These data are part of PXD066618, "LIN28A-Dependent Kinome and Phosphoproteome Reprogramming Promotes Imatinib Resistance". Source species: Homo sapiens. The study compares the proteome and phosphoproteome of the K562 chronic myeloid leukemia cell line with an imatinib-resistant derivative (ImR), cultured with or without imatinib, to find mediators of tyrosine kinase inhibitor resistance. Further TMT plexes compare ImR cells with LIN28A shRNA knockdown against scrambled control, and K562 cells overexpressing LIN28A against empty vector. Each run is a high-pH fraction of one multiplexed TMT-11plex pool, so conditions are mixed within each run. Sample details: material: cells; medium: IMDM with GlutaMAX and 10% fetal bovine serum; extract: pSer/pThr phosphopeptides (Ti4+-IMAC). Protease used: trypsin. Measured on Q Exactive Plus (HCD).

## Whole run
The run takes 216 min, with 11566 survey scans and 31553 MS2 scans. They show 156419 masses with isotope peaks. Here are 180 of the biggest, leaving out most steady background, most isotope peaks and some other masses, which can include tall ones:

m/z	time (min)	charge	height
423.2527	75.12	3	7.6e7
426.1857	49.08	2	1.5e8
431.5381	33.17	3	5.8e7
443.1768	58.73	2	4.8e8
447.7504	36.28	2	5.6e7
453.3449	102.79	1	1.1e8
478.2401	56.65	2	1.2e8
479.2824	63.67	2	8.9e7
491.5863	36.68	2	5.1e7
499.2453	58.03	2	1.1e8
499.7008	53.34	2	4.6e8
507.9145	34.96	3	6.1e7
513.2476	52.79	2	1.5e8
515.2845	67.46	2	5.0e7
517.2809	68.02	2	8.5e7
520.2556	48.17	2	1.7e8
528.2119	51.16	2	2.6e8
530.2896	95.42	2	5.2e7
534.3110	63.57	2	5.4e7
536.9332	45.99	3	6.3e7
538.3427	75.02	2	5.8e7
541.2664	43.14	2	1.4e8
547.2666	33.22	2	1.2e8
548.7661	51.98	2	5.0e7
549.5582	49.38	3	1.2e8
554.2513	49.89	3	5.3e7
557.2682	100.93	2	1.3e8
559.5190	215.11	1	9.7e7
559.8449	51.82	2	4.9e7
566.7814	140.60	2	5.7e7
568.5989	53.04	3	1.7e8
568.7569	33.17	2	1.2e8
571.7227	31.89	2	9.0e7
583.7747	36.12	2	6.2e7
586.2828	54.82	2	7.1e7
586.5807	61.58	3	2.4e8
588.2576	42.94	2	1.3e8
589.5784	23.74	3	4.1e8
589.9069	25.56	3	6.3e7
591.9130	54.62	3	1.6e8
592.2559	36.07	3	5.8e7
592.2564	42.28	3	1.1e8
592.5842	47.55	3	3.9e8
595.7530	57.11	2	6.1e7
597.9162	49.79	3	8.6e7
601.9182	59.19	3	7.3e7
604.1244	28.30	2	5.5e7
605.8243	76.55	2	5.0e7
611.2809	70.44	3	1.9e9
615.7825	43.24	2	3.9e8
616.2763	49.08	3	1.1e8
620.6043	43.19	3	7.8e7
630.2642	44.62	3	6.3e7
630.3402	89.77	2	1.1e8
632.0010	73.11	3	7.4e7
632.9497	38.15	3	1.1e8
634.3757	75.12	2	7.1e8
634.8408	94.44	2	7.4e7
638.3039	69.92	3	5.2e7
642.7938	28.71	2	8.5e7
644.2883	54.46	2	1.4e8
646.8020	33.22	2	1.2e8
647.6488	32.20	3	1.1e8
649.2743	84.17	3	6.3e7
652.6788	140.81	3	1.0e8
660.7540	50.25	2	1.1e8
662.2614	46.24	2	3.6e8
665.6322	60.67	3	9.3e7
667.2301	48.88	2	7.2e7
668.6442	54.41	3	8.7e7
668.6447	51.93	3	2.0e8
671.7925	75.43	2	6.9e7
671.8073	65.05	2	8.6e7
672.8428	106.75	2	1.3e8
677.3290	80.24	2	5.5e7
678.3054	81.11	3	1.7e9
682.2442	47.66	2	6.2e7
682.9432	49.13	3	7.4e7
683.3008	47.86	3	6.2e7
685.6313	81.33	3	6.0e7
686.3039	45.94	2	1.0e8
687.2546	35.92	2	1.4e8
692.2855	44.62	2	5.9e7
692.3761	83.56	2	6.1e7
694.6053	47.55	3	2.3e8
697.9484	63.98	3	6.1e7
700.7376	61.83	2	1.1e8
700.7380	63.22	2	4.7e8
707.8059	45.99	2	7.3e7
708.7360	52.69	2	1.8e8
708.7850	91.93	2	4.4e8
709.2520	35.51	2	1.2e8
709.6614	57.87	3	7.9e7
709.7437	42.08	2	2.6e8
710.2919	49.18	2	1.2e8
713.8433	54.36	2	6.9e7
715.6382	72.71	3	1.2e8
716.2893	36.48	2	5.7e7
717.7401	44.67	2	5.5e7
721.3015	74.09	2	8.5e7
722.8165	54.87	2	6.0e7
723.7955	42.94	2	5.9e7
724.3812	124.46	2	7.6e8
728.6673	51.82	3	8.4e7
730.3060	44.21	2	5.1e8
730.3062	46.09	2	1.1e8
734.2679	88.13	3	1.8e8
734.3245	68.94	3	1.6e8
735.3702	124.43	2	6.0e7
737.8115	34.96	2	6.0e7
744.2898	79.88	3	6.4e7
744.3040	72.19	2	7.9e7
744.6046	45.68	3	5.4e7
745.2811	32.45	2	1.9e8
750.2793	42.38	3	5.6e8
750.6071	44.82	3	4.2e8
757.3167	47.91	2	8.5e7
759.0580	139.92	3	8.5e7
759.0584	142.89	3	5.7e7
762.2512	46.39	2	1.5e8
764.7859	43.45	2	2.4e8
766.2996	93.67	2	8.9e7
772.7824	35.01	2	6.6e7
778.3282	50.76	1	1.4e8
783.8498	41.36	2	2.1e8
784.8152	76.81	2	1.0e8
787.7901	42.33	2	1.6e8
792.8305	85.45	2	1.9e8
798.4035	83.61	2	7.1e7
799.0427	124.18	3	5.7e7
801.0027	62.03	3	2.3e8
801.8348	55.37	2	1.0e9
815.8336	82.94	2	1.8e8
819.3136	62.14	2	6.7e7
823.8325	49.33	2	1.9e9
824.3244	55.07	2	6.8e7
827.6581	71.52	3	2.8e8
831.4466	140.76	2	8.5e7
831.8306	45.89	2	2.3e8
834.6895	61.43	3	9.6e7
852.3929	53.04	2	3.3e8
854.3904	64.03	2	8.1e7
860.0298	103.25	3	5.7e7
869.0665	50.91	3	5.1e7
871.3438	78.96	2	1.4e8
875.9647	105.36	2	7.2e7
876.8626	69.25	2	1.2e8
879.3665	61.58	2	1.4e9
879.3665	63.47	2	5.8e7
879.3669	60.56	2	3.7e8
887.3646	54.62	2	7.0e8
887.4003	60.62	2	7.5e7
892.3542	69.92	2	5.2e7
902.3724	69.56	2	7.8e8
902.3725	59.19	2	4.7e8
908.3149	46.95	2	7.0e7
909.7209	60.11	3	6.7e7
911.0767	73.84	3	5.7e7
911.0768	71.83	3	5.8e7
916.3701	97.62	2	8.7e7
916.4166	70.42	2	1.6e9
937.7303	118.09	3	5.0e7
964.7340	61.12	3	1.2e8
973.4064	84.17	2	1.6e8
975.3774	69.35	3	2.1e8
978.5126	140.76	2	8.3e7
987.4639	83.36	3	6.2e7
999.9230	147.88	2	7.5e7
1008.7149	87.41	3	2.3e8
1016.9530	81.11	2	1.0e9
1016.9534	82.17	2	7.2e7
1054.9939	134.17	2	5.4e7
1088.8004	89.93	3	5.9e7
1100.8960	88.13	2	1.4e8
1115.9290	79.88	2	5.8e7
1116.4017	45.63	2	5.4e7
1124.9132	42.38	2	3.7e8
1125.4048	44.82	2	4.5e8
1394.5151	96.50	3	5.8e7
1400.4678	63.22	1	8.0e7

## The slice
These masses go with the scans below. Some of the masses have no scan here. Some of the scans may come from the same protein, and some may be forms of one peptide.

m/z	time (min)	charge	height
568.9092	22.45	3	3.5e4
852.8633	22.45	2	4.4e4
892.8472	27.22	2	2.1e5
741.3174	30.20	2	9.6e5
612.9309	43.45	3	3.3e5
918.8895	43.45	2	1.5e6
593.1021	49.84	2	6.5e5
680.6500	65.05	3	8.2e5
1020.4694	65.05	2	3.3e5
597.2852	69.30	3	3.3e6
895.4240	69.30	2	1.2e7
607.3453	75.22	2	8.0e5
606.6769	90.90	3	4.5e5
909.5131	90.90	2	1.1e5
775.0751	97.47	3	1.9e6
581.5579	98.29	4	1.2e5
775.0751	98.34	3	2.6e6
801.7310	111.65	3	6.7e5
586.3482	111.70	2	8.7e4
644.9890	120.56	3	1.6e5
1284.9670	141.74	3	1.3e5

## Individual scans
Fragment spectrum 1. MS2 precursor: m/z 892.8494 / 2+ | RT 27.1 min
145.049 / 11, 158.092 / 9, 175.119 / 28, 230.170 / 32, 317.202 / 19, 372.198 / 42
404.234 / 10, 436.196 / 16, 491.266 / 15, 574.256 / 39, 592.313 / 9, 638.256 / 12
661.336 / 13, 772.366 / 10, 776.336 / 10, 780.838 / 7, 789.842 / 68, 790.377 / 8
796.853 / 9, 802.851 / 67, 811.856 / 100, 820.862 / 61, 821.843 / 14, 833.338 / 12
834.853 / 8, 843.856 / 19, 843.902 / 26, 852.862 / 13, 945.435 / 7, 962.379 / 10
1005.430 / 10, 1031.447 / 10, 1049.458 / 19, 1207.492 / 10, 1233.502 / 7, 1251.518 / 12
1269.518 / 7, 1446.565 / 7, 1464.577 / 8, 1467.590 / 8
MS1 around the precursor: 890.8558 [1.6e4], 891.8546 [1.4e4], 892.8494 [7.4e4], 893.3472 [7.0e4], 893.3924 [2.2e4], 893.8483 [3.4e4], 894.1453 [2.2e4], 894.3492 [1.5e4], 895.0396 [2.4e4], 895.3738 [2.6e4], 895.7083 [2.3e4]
Best match: (+229.16)-SSSTS(+79.97)ESGDSDNM(+15.99)R, 0.65 or (+229.16)-SSSTSES(+79.97)GDSDNM(+15.99)R, 0.30
Same sequence; the site is what is uncertain.
Peak labels, assuming the first: y1-NH3 at 158.092, y1 at 175.119, intact tag at 230.170, b1 at 317.202, y3-CH4SO at 372.198, b2 at 404.234, y3 at 436.196, b3 at 491.266, y5-CH4SO at 574.256, b4 at 592.313, y5 at 638.256, b5-H3PO4 at 661.336, b6-H3PO4 at 790.377, y8-CH4SO at 833.338, prec-H3PO4²⁺ at 843.856, y9-CH4SO at 962.379, b9-H3PO4 at 1049.458, b11-H3PO4 at 1251.518

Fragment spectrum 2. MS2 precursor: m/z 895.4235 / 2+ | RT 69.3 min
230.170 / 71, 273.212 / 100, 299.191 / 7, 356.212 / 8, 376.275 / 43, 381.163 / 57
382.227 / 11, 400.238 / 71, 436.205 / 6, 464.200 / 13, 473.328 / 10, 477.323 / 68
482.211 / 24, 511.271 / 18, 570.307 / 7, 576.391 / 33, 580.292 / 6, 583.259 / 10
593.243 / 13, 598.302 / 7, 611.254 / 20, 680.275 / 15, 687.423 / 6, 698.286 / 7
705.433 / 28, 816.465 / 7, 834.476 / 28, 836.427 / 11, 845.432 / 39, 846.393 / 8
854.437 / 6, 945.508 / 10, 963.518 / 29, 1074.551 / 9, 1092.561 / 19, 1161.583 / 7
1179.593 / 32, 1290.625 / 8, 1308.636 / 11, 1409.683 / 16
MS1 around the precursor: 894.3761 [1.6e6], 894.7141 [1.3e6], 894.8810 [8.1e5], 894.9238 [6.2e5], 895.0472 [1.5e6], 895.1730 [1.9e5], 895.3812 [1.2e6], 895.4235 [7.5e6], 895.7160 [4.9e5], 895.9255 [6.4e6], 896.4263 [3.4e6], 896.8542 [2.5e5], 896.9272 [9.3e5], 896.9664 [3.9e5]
Best match: (+229.16)-C(+47.98)TESEEEEVTK(+229.16), 0.90
Peak labels: intact tag at 230.170, y1 at 376.275, b1 at 381.163, b2-H2O at 464.200, y2 at 477.323, b2 at 482.211, y3 at 576.391, a3 at 583.259, b3-H2O at 593.243, b3 at 611.254, b4-H2O at 680.275, y4-H2O at 687.423, b4 at 698.286, y4 at 705.433, y5-H2O at 816.465, y5 at 834.476, y6-H2O at 945.508, y6 at 963.518, y7-H2O at 1074.551, y7 at 1092.561, y8-H2O at 1161.583, y8 at 1179.593, y9-H2O at 1290.625, y9 at 1308.636, y10 at 1409.683

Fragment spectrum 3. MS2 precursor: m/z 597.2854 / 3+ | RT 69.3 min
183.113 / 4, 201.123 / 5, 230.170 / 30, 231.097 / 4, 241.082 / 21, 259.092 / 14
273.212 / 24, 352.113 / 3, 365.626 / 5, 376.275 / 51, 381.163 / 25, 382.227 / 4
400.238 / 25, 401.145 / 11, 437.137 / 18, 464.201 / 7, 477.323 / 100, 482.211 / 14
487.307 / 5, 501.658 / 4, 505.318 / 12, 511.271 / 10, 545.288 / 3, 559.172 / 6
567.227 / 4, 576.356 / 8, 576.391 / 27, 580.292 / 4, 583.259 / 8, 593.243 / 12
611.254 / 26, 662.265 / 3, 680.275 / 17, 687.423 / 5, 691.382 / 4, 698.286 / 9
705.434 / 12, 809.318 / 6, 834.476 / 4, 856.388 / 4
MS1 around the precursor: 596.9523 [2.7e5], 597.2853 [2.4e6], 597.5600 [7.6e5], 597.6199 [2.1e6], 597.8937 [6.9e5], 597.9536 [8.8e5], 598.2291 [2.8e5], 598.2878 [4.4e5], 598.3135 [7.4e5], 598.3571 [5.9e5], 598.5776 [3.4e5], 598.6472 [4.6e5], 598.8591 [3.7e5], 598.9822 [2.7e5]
Same neutral mass as scan 2, in a different charge state and at about the same time. The peaks in common include that scan's b2, b3, b4, y1, y2, y3, y4 and y5.
Best match: (+229.16)-C(+47.98)TESEEEEVTK(+229.16), 0.90
Peak labels: internal-VT-H2O at 183.113, internal-VT at 201.123, intact tag at 230.170, internal-TE at 231.097, internal-EE-H2O at 241.082, internal-EE at 259.092, y1 at 376.275, b1 at 381.163, b2-H2O at 464.201, y2 at 477.323, b2 at 482.211, y3 at 576.391, a3 at 583.259, b3-H2O at 593.243, b3 at 611.254, b4-H2O at 680.275, y4-H2O at 687.423, b4 at 698.286, y4 at 705.434, b5-H2O at 809.318, y5 at 834.476

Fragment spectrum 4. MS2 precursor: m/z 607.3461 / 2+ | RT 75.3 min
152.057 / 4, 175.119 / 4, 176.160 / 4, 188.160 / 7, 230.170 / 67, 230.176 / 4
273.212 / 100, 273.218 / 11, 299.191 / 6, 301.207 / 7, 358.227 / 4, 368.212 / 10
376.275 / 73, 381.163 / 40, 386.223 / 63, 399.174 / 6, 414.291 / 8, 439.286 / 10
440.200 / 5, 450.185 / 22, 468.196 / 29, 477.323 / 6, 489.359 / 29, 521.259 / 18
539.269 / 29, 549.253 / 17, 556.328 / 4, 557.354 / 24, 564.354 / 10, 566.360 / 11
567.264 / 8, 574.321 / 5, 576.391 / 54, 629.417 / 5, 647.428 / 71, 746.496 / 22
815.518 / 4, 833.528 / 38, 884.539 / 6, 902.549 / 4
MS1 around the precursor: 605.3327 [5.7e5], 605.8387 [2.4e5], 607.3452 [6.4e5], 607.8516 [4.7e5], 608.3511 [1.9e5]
Best match: (+229.16)-C(+47.98)SVASIK(+229.16), 0.90
Peak labels: intact tag at 230.170, y1 at 376.275, b1 at 381.163, a2 at 440.200, b2-H2O at 450.185, b2 at 468.196, y2 at 489.359, a3 at 539.269, b3-H2O at 549.253, b3 at 567.264, y3 at 576.391, y4-H2O at 629.417, y4 at 647.428, y5 at 746.496, y6-H2O at 815.518, y6 at 833.528

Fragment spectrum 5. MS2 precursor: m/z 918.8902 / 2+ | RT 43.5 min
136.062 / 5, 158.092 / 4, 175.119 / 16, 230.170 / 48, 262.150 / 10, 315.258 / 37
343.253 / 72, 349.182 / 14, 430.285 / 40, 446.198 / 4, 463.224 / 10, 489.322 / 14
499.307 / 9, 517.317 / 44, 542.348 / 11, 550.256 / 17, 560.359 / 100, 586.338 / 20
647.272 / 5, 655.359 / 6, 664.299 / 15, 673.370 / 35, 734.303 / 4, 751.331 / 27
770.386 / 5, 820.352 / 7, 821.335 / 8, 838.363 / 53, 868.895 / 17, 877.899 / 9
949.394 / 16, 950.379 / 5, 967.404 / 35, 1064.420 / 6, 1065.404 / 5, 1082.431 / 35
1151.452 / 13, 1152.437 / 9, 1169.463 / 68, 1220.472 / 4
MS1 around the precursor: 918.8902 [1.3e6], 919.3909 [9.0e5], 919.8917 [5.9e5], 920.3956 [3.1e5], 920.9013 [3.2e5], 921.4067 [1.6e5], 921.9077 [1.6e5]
Best match: (+229.16)-ISSC(+47.98)SDESSNSNSSR, 0.90
Peak labels: y1-NH3 at 158.092, y1 at 175.119, intact tag at 230.170, y2 at 262.150, a1 at 315.258, b1 at 343.253, y3 at 349.182, b2 at 430.285, y4-NH3 at 446.198, y4 at 463.224, a3 at 489.322, b3-H2O at 499.307, b3 at 517.317, y5 at 550.256, y6-NH3 at 647.272, y6 at 664.299, y7-NH3 at 734.303, y7 at 751.331, y8-H2O at 820.352, y8-NH3 at 821.335, y8 at 838.363, y9-H2O at 949.394, y9-NH3 at 950.379, y9 at 967.404, y10-H2O at 1064.420, y10-NH3 at 1065.404, y10 at 1082.431, y11-H2O at 1151.452, y11-NH3 at 1152.437, y11 at 1169.463

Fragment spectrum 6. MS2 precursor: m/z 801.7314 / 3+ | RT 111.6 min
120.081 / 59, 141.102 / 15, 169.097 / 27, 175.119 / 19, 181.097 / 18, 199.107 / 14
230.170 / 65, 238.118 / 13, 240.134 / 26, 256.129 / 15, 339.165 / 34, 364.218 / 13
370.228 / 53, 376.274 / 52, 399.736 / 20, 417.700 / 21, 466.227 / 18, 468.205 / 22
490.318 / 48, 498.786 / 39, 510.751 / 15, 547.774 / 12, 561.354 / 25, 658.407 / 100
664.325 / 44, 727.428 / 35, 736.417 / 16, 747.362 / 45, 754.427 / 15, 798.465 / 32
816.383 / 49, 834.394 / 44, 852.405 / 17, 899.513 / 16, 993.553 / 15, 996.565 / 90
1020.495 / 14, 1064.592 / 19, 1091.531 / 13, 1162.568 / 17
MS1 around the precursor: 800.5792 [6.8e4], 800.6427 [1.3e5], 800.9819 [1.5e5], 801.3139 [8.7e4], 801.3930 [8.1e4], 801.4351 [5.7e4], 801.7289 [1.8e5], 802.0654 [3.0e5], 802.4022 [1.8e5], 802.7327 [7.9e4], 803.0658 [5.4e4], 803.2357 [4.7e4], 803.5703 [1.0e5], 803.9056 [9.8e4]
Best match: (+229.16)-AS(+79.97)PVTSPAAAFPTAS(+79.97)PANK(+229.16), 0.99
Peak labels: Imm-F at 120.081, internal-PA-CO at 141.102, internal-PA at 169.097, internal-PT-H2O at 181.097, internal-PT at 199.107, intact tag at 230.170, internal-SPA-H2O at 238.118, internal-PAA at 240.134, internal-SPA at 256.129, y5-H3PO4²⁺ at 364.218, b2-H3PO4 at 370.228, y1 at 376.274, y6-H3PO4²⁺ at 399.736, b2 at 468.205, y2 at 490.318, y8-H3PO4²⁺ at 498.786, y8²⁺ at 547.774, y3 at 561.354, y4 at 658.407, b4 at 664.325, y5-H3PO4 at 727.428, b5-H2O at 747.362, b6-H3PO4 at 754.427, y6-H3PO4 at 798.465, b6-H2O at 834.394, b6 at 852.405, y7-H3PO4 at 899.513, b9-H3PO4 at 993.553, y8-H3PO4 at 996.565, b8 at 1020.495, b10-H3PO4 at 1064.592, b9 at 1091.531, b10 at 1162.568

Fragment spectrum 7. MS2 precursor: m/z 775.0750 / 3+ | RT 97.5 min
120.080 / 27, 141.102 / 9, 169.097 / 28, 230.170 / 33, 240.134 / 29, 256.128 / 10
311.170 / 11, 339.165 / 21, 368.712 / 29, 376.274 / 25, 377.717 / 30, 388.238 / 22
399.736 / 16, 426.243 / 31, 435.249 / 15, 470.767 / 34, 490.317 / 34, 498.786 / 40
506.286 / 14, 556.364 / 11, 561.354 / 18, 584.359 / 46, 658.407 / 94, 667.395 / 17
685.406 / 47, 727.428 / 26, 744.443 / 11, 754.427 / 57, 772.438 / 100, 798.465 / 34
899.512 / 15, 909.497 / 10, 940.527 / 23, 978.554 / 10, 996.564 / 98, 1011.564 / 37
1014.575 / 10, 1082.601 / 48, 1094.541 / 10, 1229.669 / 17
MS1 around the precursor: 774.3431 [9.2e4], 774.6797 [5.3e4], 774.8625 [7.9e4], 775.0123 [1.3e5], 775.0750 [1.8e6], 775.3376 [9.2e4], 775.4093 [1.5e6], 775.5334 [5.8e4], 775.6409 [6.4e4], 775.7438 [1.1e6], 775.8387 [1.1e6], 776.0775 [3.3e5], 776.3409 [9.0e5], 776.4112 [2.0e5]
Compared with scan 6, the neutral mass is about 79.97 Da lighter. The peaks in common include scan 6's y1, y2, y3 and y4. Moved by the same mass: that scan's b2 to 388.238, b4 to 584.359, b6 to 772.438, b8 to 940.527, b9 to 1011.564.
Best match: (+229.16)-ASPVTSPAAAFPTAS(+79.97)PANK(+229.16), 0.99
Peak labels: Imm-F at 120.080, internal-PA-CO at 141.102, internal-PA at 169.097, intact tag at 230.170, internal-PAA at 240.134, internal-SPA at 256.128, internal-PAAA at 311.170, y1 at 376.274, b2 at 388.238, y6-H3PO4²⁺ at 399.736, y2 at 490.317, y8-H3PO4²⁺ at 498.786, a4 at 556.364, y3 at 561.354, b4 at 584.359, y4 at 658.407, b5-H2O at 667.395, b5 at 685.406, y5-H3PO4 at 727.428, a6 at 744.443, b6-H2O at 754.427, b6 at 772.438, y6-H3PO4 at 798.465, y7-H3PO4 at 899.512, b8 at 940.527, y8-H3PO4 at 996.564, b9 at 1011.564, b10 at 1082.601, y8 at 1094.541, b11 at 1229.669

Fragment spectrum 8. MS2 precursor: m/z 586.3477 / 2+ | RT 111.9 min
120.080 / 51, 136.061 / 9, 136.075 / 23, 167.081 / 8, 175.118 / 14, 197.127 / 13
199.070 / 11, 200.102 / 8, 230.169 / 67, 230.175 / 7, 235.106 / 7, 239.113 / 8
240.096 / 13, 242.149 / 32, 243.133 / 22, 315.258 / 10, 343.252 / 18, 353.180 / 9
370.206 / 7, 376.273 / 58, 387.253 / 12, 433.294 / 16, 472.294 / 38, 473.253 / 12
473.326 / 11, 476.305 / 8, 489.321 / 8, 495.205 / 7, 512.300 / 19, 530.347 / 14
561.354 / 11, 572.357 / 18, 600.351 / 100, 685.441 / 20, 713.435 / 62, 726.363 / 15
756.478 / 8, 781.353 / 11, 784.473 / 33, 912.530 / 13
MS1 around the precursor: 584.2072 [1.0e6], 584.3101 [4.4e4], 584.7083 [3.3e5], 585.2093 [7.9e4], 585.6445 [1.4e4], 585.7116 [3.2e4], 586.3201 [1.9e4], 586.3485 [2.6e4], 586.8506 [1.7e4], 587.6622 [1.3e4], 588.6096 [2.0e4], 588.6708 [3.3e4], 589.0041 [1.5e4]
Best match: (+229.16)-IEQIAQQL, 0.85
Peak labels: intact tag at 230.169, y2-H2O at 242.149, y2-NH3 at 243.133, a1 at 315.258, b1 at 343.252, y3-H2O at 370.206, b2 at 472.294, a3 at 572.357, b3 at 600.351, a4 at 685.441, b4 at 713.435, a5 at 756.478, b5 at 784.473, b6 at 912.530

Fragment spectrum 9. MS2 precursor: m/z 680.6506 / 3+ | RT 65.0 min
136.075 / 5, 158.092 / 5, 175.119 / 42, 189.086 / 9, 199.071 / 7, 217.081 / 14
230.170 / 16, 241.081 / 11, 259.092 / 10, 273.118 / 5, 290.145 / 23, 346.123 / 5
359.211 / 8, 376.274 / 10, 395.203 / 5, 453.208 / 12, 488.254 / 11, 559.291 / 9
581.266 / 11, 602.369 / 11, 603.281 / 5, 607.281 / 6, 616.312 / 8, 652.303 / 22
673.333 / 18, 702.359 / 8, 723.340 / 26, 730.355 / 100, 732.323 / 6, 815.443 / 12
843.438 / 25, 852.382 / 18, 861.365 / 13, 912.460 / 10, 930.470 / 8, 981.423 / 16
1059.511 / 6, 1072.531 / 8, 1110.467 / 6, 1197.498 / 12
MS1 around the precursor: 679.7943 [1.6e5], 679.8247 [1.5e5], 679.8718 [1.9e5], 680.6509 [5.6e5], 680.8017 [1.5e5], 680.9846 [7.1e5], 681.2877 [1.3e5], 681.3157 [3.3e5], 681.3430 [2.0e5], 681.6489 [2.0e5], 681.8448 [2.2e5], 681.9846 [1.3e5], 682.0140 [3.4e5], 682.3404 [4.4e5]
Best match: (+229.16)-EEAGGGISEEEAAQYDR, 0.99
Peak labels: Imm-Y at 136.075, y1-NH3 at 158.092, y1 at 175.119, internal-SE-CO at 189.086, internal-SE-H2O at 199.071, internal-SE at 217.081, intact tag at 230.170, internal-EE-H2O at 241.081, internal-EE at 259.092, y2-NH3 at 273.118, y2 at 290.145, internal-SEE at 346.123, b1 at 359.211, y3 at 453.208, b2 at 488.254, b3 at 559.291, y4 at 581.266, b4 at 616.312, y5 at 652.303, b5 at 673.333, a6 at 702.359, y6 at 723.340, b6 at 730.355, y14-H2O²⁺ at 732.323, a7 at 815.443, b7 at 843.438, y7 at 852.382, b8-H2O at 912.460, b8 at 930.470, y8 at 981.423, b9 at 1059.511, y9 at 1110.467, y10 at 1197.498

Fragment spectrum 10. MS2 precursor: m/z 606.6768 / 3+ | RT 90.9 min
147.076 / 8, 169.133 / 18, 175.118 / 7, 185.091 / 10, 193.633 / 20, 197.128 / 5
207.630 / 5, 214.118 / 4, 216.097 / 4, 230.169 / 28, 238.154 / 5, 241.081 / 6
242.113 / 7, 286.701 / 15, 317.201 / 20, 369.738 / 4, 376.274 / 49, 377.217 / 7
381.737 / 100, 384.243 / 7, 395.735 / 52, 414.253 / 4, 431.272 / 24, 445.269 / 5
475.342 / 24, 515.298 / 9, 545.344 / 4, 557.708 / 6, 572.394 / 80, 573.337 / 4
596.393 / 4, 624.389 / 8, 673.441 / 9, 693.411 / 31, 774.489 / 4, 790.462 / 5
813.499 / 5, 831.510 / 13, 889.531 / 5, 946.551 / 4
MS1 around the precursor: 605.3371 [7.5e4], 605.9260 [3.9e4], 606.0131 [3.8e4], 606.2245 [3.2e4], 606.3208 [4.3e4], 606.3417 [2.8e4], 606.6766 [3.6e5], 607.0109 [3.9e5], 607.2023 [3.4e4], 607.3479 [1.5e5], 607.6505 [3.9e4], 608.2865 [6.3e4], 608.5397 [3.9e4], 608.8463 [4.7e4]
Best match: (+229.16)-SPPLS(+79.97)PVGTTPVK(+229.16), 0.99
Peak labels: internal-PV-CO at 169.133, internal-PV at 197.128, intact tag at 230.169, y3²⁺ at 286.701, b1 at 317.201, y1 at 376.274, b2 at 414.253, y2 at 475.342, y3 at 572.394, a4 at 596.393, b4 at 624.389, y4 at 673.441, b5-H3PO4 at 693.411, y5 at 774.489, b6-H3PO4 at 790.462, y6-H2O at 813.499, y6 at 831.510, b7-H3PO4 at 889.531, b8-H3PO4 at 946.551

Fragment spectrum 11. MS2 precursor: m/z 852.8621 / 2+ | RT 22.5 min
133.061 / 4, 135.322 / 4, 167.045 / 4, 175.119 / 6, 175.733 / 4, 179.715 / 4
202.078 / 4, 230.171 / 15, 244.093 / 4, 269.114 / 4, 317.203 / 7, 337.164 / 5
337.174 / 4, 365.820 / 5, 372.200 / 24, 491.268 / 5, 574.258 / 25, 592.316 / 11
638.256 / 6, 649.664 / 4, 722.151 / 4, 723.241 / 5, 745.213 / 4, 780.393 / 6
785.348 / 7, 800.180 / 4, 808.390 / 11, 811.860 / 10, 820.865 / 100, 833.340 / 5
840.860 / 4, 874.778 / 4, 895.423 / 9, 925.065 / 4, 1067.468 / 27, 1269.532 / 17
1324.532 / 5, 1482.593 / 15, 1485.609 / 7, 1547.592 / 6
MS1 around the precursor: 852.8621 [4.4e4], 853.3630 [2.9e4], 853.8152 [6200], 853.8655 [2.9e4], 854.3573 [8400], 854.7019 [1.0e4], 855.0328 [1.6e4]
Best match: (+229.16)-SSSTSESGDSDNM(+15.99)R, 0.99
Peak labels: y1 at 175.119, intact tag at 230.171, b1 at 317.203, y3-CH4SO at 372.200, b3 at 491.268, y5-CH4SO at 574.258, b4 at 592.316, y5 at 638.256, a6 at 780.393, b6 at 808.390, prec-CH4SO²⁺ at 820.865, y8-CH4SO at 833.340, b7 at 895.423, b9 at 1067.468, b11 at 1269.532, y13-CH4SO at 1324.532

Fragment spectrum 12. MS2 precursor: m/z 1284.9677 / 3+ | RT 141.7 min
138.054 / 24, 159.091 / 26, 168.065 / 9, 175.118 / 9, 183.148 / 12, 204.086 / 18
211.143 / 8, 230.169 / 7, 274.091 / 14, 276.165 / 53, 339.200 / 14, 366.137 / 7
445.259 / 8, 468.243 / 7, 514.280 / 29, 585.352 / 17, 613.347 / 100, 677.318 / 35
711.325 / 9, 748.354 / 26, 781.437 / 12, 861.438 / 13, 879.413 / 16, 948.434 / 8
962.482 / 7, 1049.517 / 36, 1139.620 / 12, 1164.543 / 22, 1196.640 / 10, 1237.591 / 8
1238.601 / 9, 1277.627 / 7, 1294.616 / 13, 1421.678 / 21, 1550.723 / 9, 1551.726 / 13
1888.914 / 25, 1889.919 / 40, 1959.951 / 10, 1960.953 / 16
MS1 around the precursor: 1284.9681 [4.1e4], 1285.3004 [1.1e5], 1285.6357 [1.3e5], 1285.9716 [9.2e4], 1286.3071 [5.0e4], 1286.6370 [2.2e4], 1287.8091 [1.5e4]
Best match: (+229.16)-SQS(+79.97)VPASTGLGWGSGLVAPLQEGSIDSTLAGTQDTR, 0.98
Peak labels: Imm-W at 159.091, y1 at 175.118, internal-PL-CO at 183.148, internal-PL at 211.143, intact tag at 230.169, y2 at 276.165, internal-PLQ at 339.200, b2 at 445.259, internal-PLQE at 468.243, b3-H3PO4 at 514.280, b4-H3PO4 at 613.347, y6 at 677.318, b4 at 711.325, y7 at 748.354, b6-H3PO4 at 781.437, y8 at 861.438, b6 at 879.413, b7-H2O at 948.434, y9 at 962.482, y10 at 1049.517, b10-H3PO4 at 1139.620, y11 at 1164.543, b11-H3PO4 at 1196.640, b10 at 1237.591, b10 iso1 at 1238.601, y12 at 1277.627, b11 at 1294.616, y14 at 1421.678, y15 at 1550.723, y15 iso1 at 1551.726, y18 at 1888.914, y18 iso1 at 1889.919, y19 at 1959.951, y19 iso1 at 1960.953

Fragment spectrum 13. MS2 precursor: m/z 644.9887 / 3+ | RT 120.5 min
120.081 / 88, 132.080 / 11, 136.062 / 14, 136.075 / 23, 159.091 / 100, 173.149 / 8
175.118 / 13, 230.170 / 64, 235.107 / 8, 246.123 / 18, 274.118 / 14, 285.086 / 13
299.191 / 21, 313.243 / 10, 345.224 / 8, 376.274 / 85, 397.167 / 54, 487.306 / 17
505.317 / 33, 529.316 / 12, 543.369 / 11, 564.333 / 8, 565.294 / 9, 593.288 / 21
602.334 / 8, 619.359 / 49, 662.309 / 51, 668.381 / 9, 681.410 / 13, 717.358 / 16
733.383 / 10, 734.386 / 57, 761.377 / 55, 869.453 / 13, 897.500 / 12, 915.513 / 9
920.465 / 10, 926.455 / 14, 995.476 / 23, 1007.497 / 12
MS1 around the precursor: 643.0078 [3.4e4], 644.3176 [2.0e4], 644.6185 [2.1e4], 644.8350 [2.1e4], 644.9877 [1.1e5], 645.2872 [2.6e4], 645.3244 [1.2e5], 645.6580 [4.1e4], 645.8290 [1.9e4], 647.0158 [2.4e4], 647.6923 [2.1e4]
Best match: (+229.16)-S(+79.97)PVSVFSWDNEK(+229.16), 0.99
Peak labels: Imm-F at 120.081, Imm-W at 159.091, intact tag at 230.170, internal-FS at 235.107, internal-SW-CO at 246.123, internal-SW at 274.118, y1 at 376.274, b1 at 397.167, y2-H2O at 487.306, y2 at 505.317, a3 at 565.294, b3 at 593.288, y3-NH3 at 602.334, y3 at 619.359, b4-H2O at 662.309, b5-H3PO4 at 681.410, y4-NH3 at 717.358, y4 at 734.386, b5-H2O at 761.377, b7-H3PO4 at 915.513, y5 at 920.465, b6 at 926.455, b7-H2O at 995.476, y6 at 1007.497

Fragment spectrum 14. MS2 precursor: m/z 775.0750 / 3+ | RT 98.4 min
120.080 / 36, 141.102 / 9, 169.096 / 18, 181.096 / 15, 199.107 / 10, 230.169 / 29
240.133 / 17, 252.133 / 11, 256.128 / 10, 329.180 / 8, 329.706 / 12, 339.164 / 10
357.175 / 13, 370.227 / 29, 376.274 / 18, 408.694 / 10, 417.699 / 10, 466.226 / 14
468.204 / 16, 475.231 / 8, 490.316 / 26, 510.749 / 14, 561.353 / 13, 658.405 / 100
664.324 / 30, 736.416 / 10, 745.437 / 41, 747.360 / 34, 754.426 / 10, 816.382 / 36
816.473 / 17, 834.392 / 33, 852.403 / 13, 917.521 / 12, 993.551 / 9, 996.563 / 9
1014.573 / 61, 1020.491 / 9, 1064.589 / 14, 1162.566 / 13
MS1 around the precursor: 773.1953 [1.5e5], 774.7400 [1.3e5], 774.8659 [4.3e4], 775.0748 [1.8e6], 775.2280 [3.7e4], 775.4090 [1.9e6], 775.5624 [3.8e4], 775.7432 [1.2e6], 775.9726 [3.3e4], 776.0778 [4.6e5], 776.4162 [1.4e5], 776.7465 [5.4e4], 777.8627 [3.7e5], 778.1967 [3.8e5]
Same precursor as scan 7. A modification may sit on another residue here, which would move the fragments between the two sites. Shared peaks include scan 7's y1, y2, y3 and y4.
Best match: (+229.16)-AS(+79.97)PVTSPAAAFPTASPANK(+229.16), 0.99
Peak labels: Imm-F at 120.080, internal-PA-CO at 141.102, internal-PA at 169.096, internal-PT-H2O at 181.096, internal-PT at 199.107, intact tag at 230.169, internal-PAA at 240.133, internal-SPA at 256.128, y4²⁺ at 329.706, internal-TSPA at 357.175, b2-H3PO4 at 370.227, y1 at 376.274, b2 at 468.204, y2 at 490.316, y3 at 561.353, y4 at 658.405, b4 at 664.324, y5 at 745.437, b5-H2O at 747.360, b6-H3PO4 at 754.426, y6 at 816.473, b6-H2O at 834.392, b6 at 852.403, y7 at 917.521, b9-H3PO4 at 993.551, y8-H2O at 996.563, y8 at 1014.573, b8 at 1020.491, b10-H3PO4 at 1064.589, b10 at 1162.566

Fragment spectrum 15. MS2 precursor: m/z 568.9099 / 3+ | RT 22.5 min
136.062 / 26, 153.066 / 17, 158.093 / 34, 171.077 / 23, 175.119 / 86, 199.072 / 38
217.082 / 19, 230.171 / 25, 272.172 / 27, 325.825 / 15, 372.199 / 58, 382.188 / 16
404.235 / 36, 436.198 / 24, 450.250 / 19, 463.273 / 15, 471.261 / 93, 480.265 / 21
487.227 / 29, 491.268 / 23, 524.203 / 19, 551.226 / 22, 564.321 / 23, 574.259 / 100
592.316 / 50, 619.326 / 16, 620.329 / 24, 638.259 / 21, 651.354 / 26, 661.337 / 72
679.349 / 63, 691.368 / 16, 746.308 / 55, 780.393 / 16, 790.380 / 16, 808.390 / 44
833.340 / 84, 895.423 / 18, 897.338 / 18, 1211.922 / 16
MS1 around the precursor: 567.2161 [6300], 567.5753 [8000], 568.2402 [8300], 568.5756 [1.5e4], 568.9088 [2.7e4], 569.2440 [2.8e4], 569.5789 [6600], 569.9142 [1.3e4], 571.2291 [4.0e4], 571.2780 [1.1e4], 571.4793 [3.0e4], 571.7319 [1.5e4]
The same neutral mass as scan 11, in a different charge state and at about the same time. The peaks in common include scan 11's b3, b4, b6, b7, y1 and y5.
Best match: (+229.16)-SSSTSESGDSDNM(+15.99)R, 0.99
Peak labels: y2-NH3²⁺ at 153.066, y1-NH3 at 158.093, y1 at 175.119, internal-SE-H2O at 199.072, internal-SE at 217.082, intact tag at 230.171, y3-CH4SO at 372.199, b2 at 404.235, y3 at 436.198, a3 at 463.273, y4-CH4SO at 487.227, b3 at 491.268, y4 at 551.226, a4 at 564.321, y5-CH4SO at 574.259, b4 at 592.316, y5 at 638.259, a5 at 651.354, b5-H2O at 661.337, b5 at 679.349, y7-CH4SO at 746.308, a6 at 780.393, b6-H2O at 790.380, b6 at 808.390, y8-CH4SO at 833.340, b7 at 895.423, y8 at 897.338

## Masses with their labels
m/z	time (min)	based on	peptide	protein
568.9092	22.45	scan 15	(+229.16)-SSSTSESGDSDNM(+15.99)R	ANKRD17
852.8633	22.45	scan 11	(+229.16)-SSSTSESGDSDNM(+15.99)R	ANKRD17
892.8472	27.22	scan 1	(+229.16)-SSSTS(+79.97)ESGDSDNM(+15.99)R (site uncertain)	ANKRD17
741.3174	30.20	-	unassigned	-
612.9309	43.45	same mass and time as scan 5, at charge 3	(+229.16)-ISSC(+47.98)SDESSNSNSSR	ANKRD17
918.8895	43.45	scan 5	(+229.16)-ISSC(+47.98)SDESSNSNSSR	ANKRD17
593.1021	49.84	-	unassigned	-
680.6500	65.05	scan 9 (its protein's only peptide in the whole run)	(+229.16)-EEAGGGISEEEAAQYDR	SAE1 (rests on one peptide)
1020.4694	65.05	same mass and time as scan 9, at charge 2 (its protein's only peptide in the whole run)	(+229.16)-EEAGGGISEEEAAQYDR	SAE1 (rests on one peptide)
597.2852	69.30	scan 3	(+229.16)-C(+47.98)TESEEEEVTK(+229.16)	USP14
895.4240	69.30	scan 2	(+229.16)-C(+47.98)TESEEEEVTK(+229.16)	USP14
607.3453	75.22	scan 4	(+229.16)-C(+47.98)SVASIK(+229.16)	EIF2S2
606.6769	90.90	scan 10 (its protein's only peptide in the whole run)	(+229.16)-SPPLS(+79.97)PVGTTPVK(+229.16)	C2orf49 (rests on one peptide)
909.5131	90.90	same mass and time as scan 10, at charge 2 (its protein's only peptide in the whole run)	(+229.16)-SPPLS(+79.97)PVGTTPVK(+229.16)	C2orf49 (rests on one peptide)
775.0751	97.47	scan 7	(+229.16)-ASPVTSPAAAFPTAS(+79.97)PANK(+229.16)	BAZ2A
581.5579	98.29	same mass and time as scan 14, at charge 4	(+229.16)-AS(+79.97)PVTSPAAAFPTASPANK(+229.16)	BAZ2A
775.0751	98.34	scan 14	(+229.16)-AS(+79.97)PVTSPAAAFPTASPANK(+229.16)	BAZ2A
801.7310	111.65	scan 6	(+229.16)-AS(+79.97)PVTSPAAAFPTAS(+79.97)PANK(+229.16)	BAZ2A
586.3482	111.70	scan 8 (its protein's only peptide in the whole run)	(+229.16)-IEQIAQQL	ERCC2 (rests on one peptide)
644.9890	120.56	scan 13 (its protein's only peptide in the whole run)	(+229.16)-S(+79.97)PVSVFSWDNEK(+229.16)	AUNIP (rests on one peptide)
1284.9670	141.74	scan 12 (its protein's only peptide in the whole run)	(+229.16)-SQS(+79.97)VPASTGLGWGSGLVAPLQEGSIDSTLAGTQDTR	NBEAL2 (rests on one peptide)

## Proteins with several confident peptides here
- Scans 1, 5, 11 and 15: 2 peptides of Ankyrin repeat domain-containing protein 17 (ANKRD17, O75179). These scans cover residues 1605-1633 of its 2603 residues.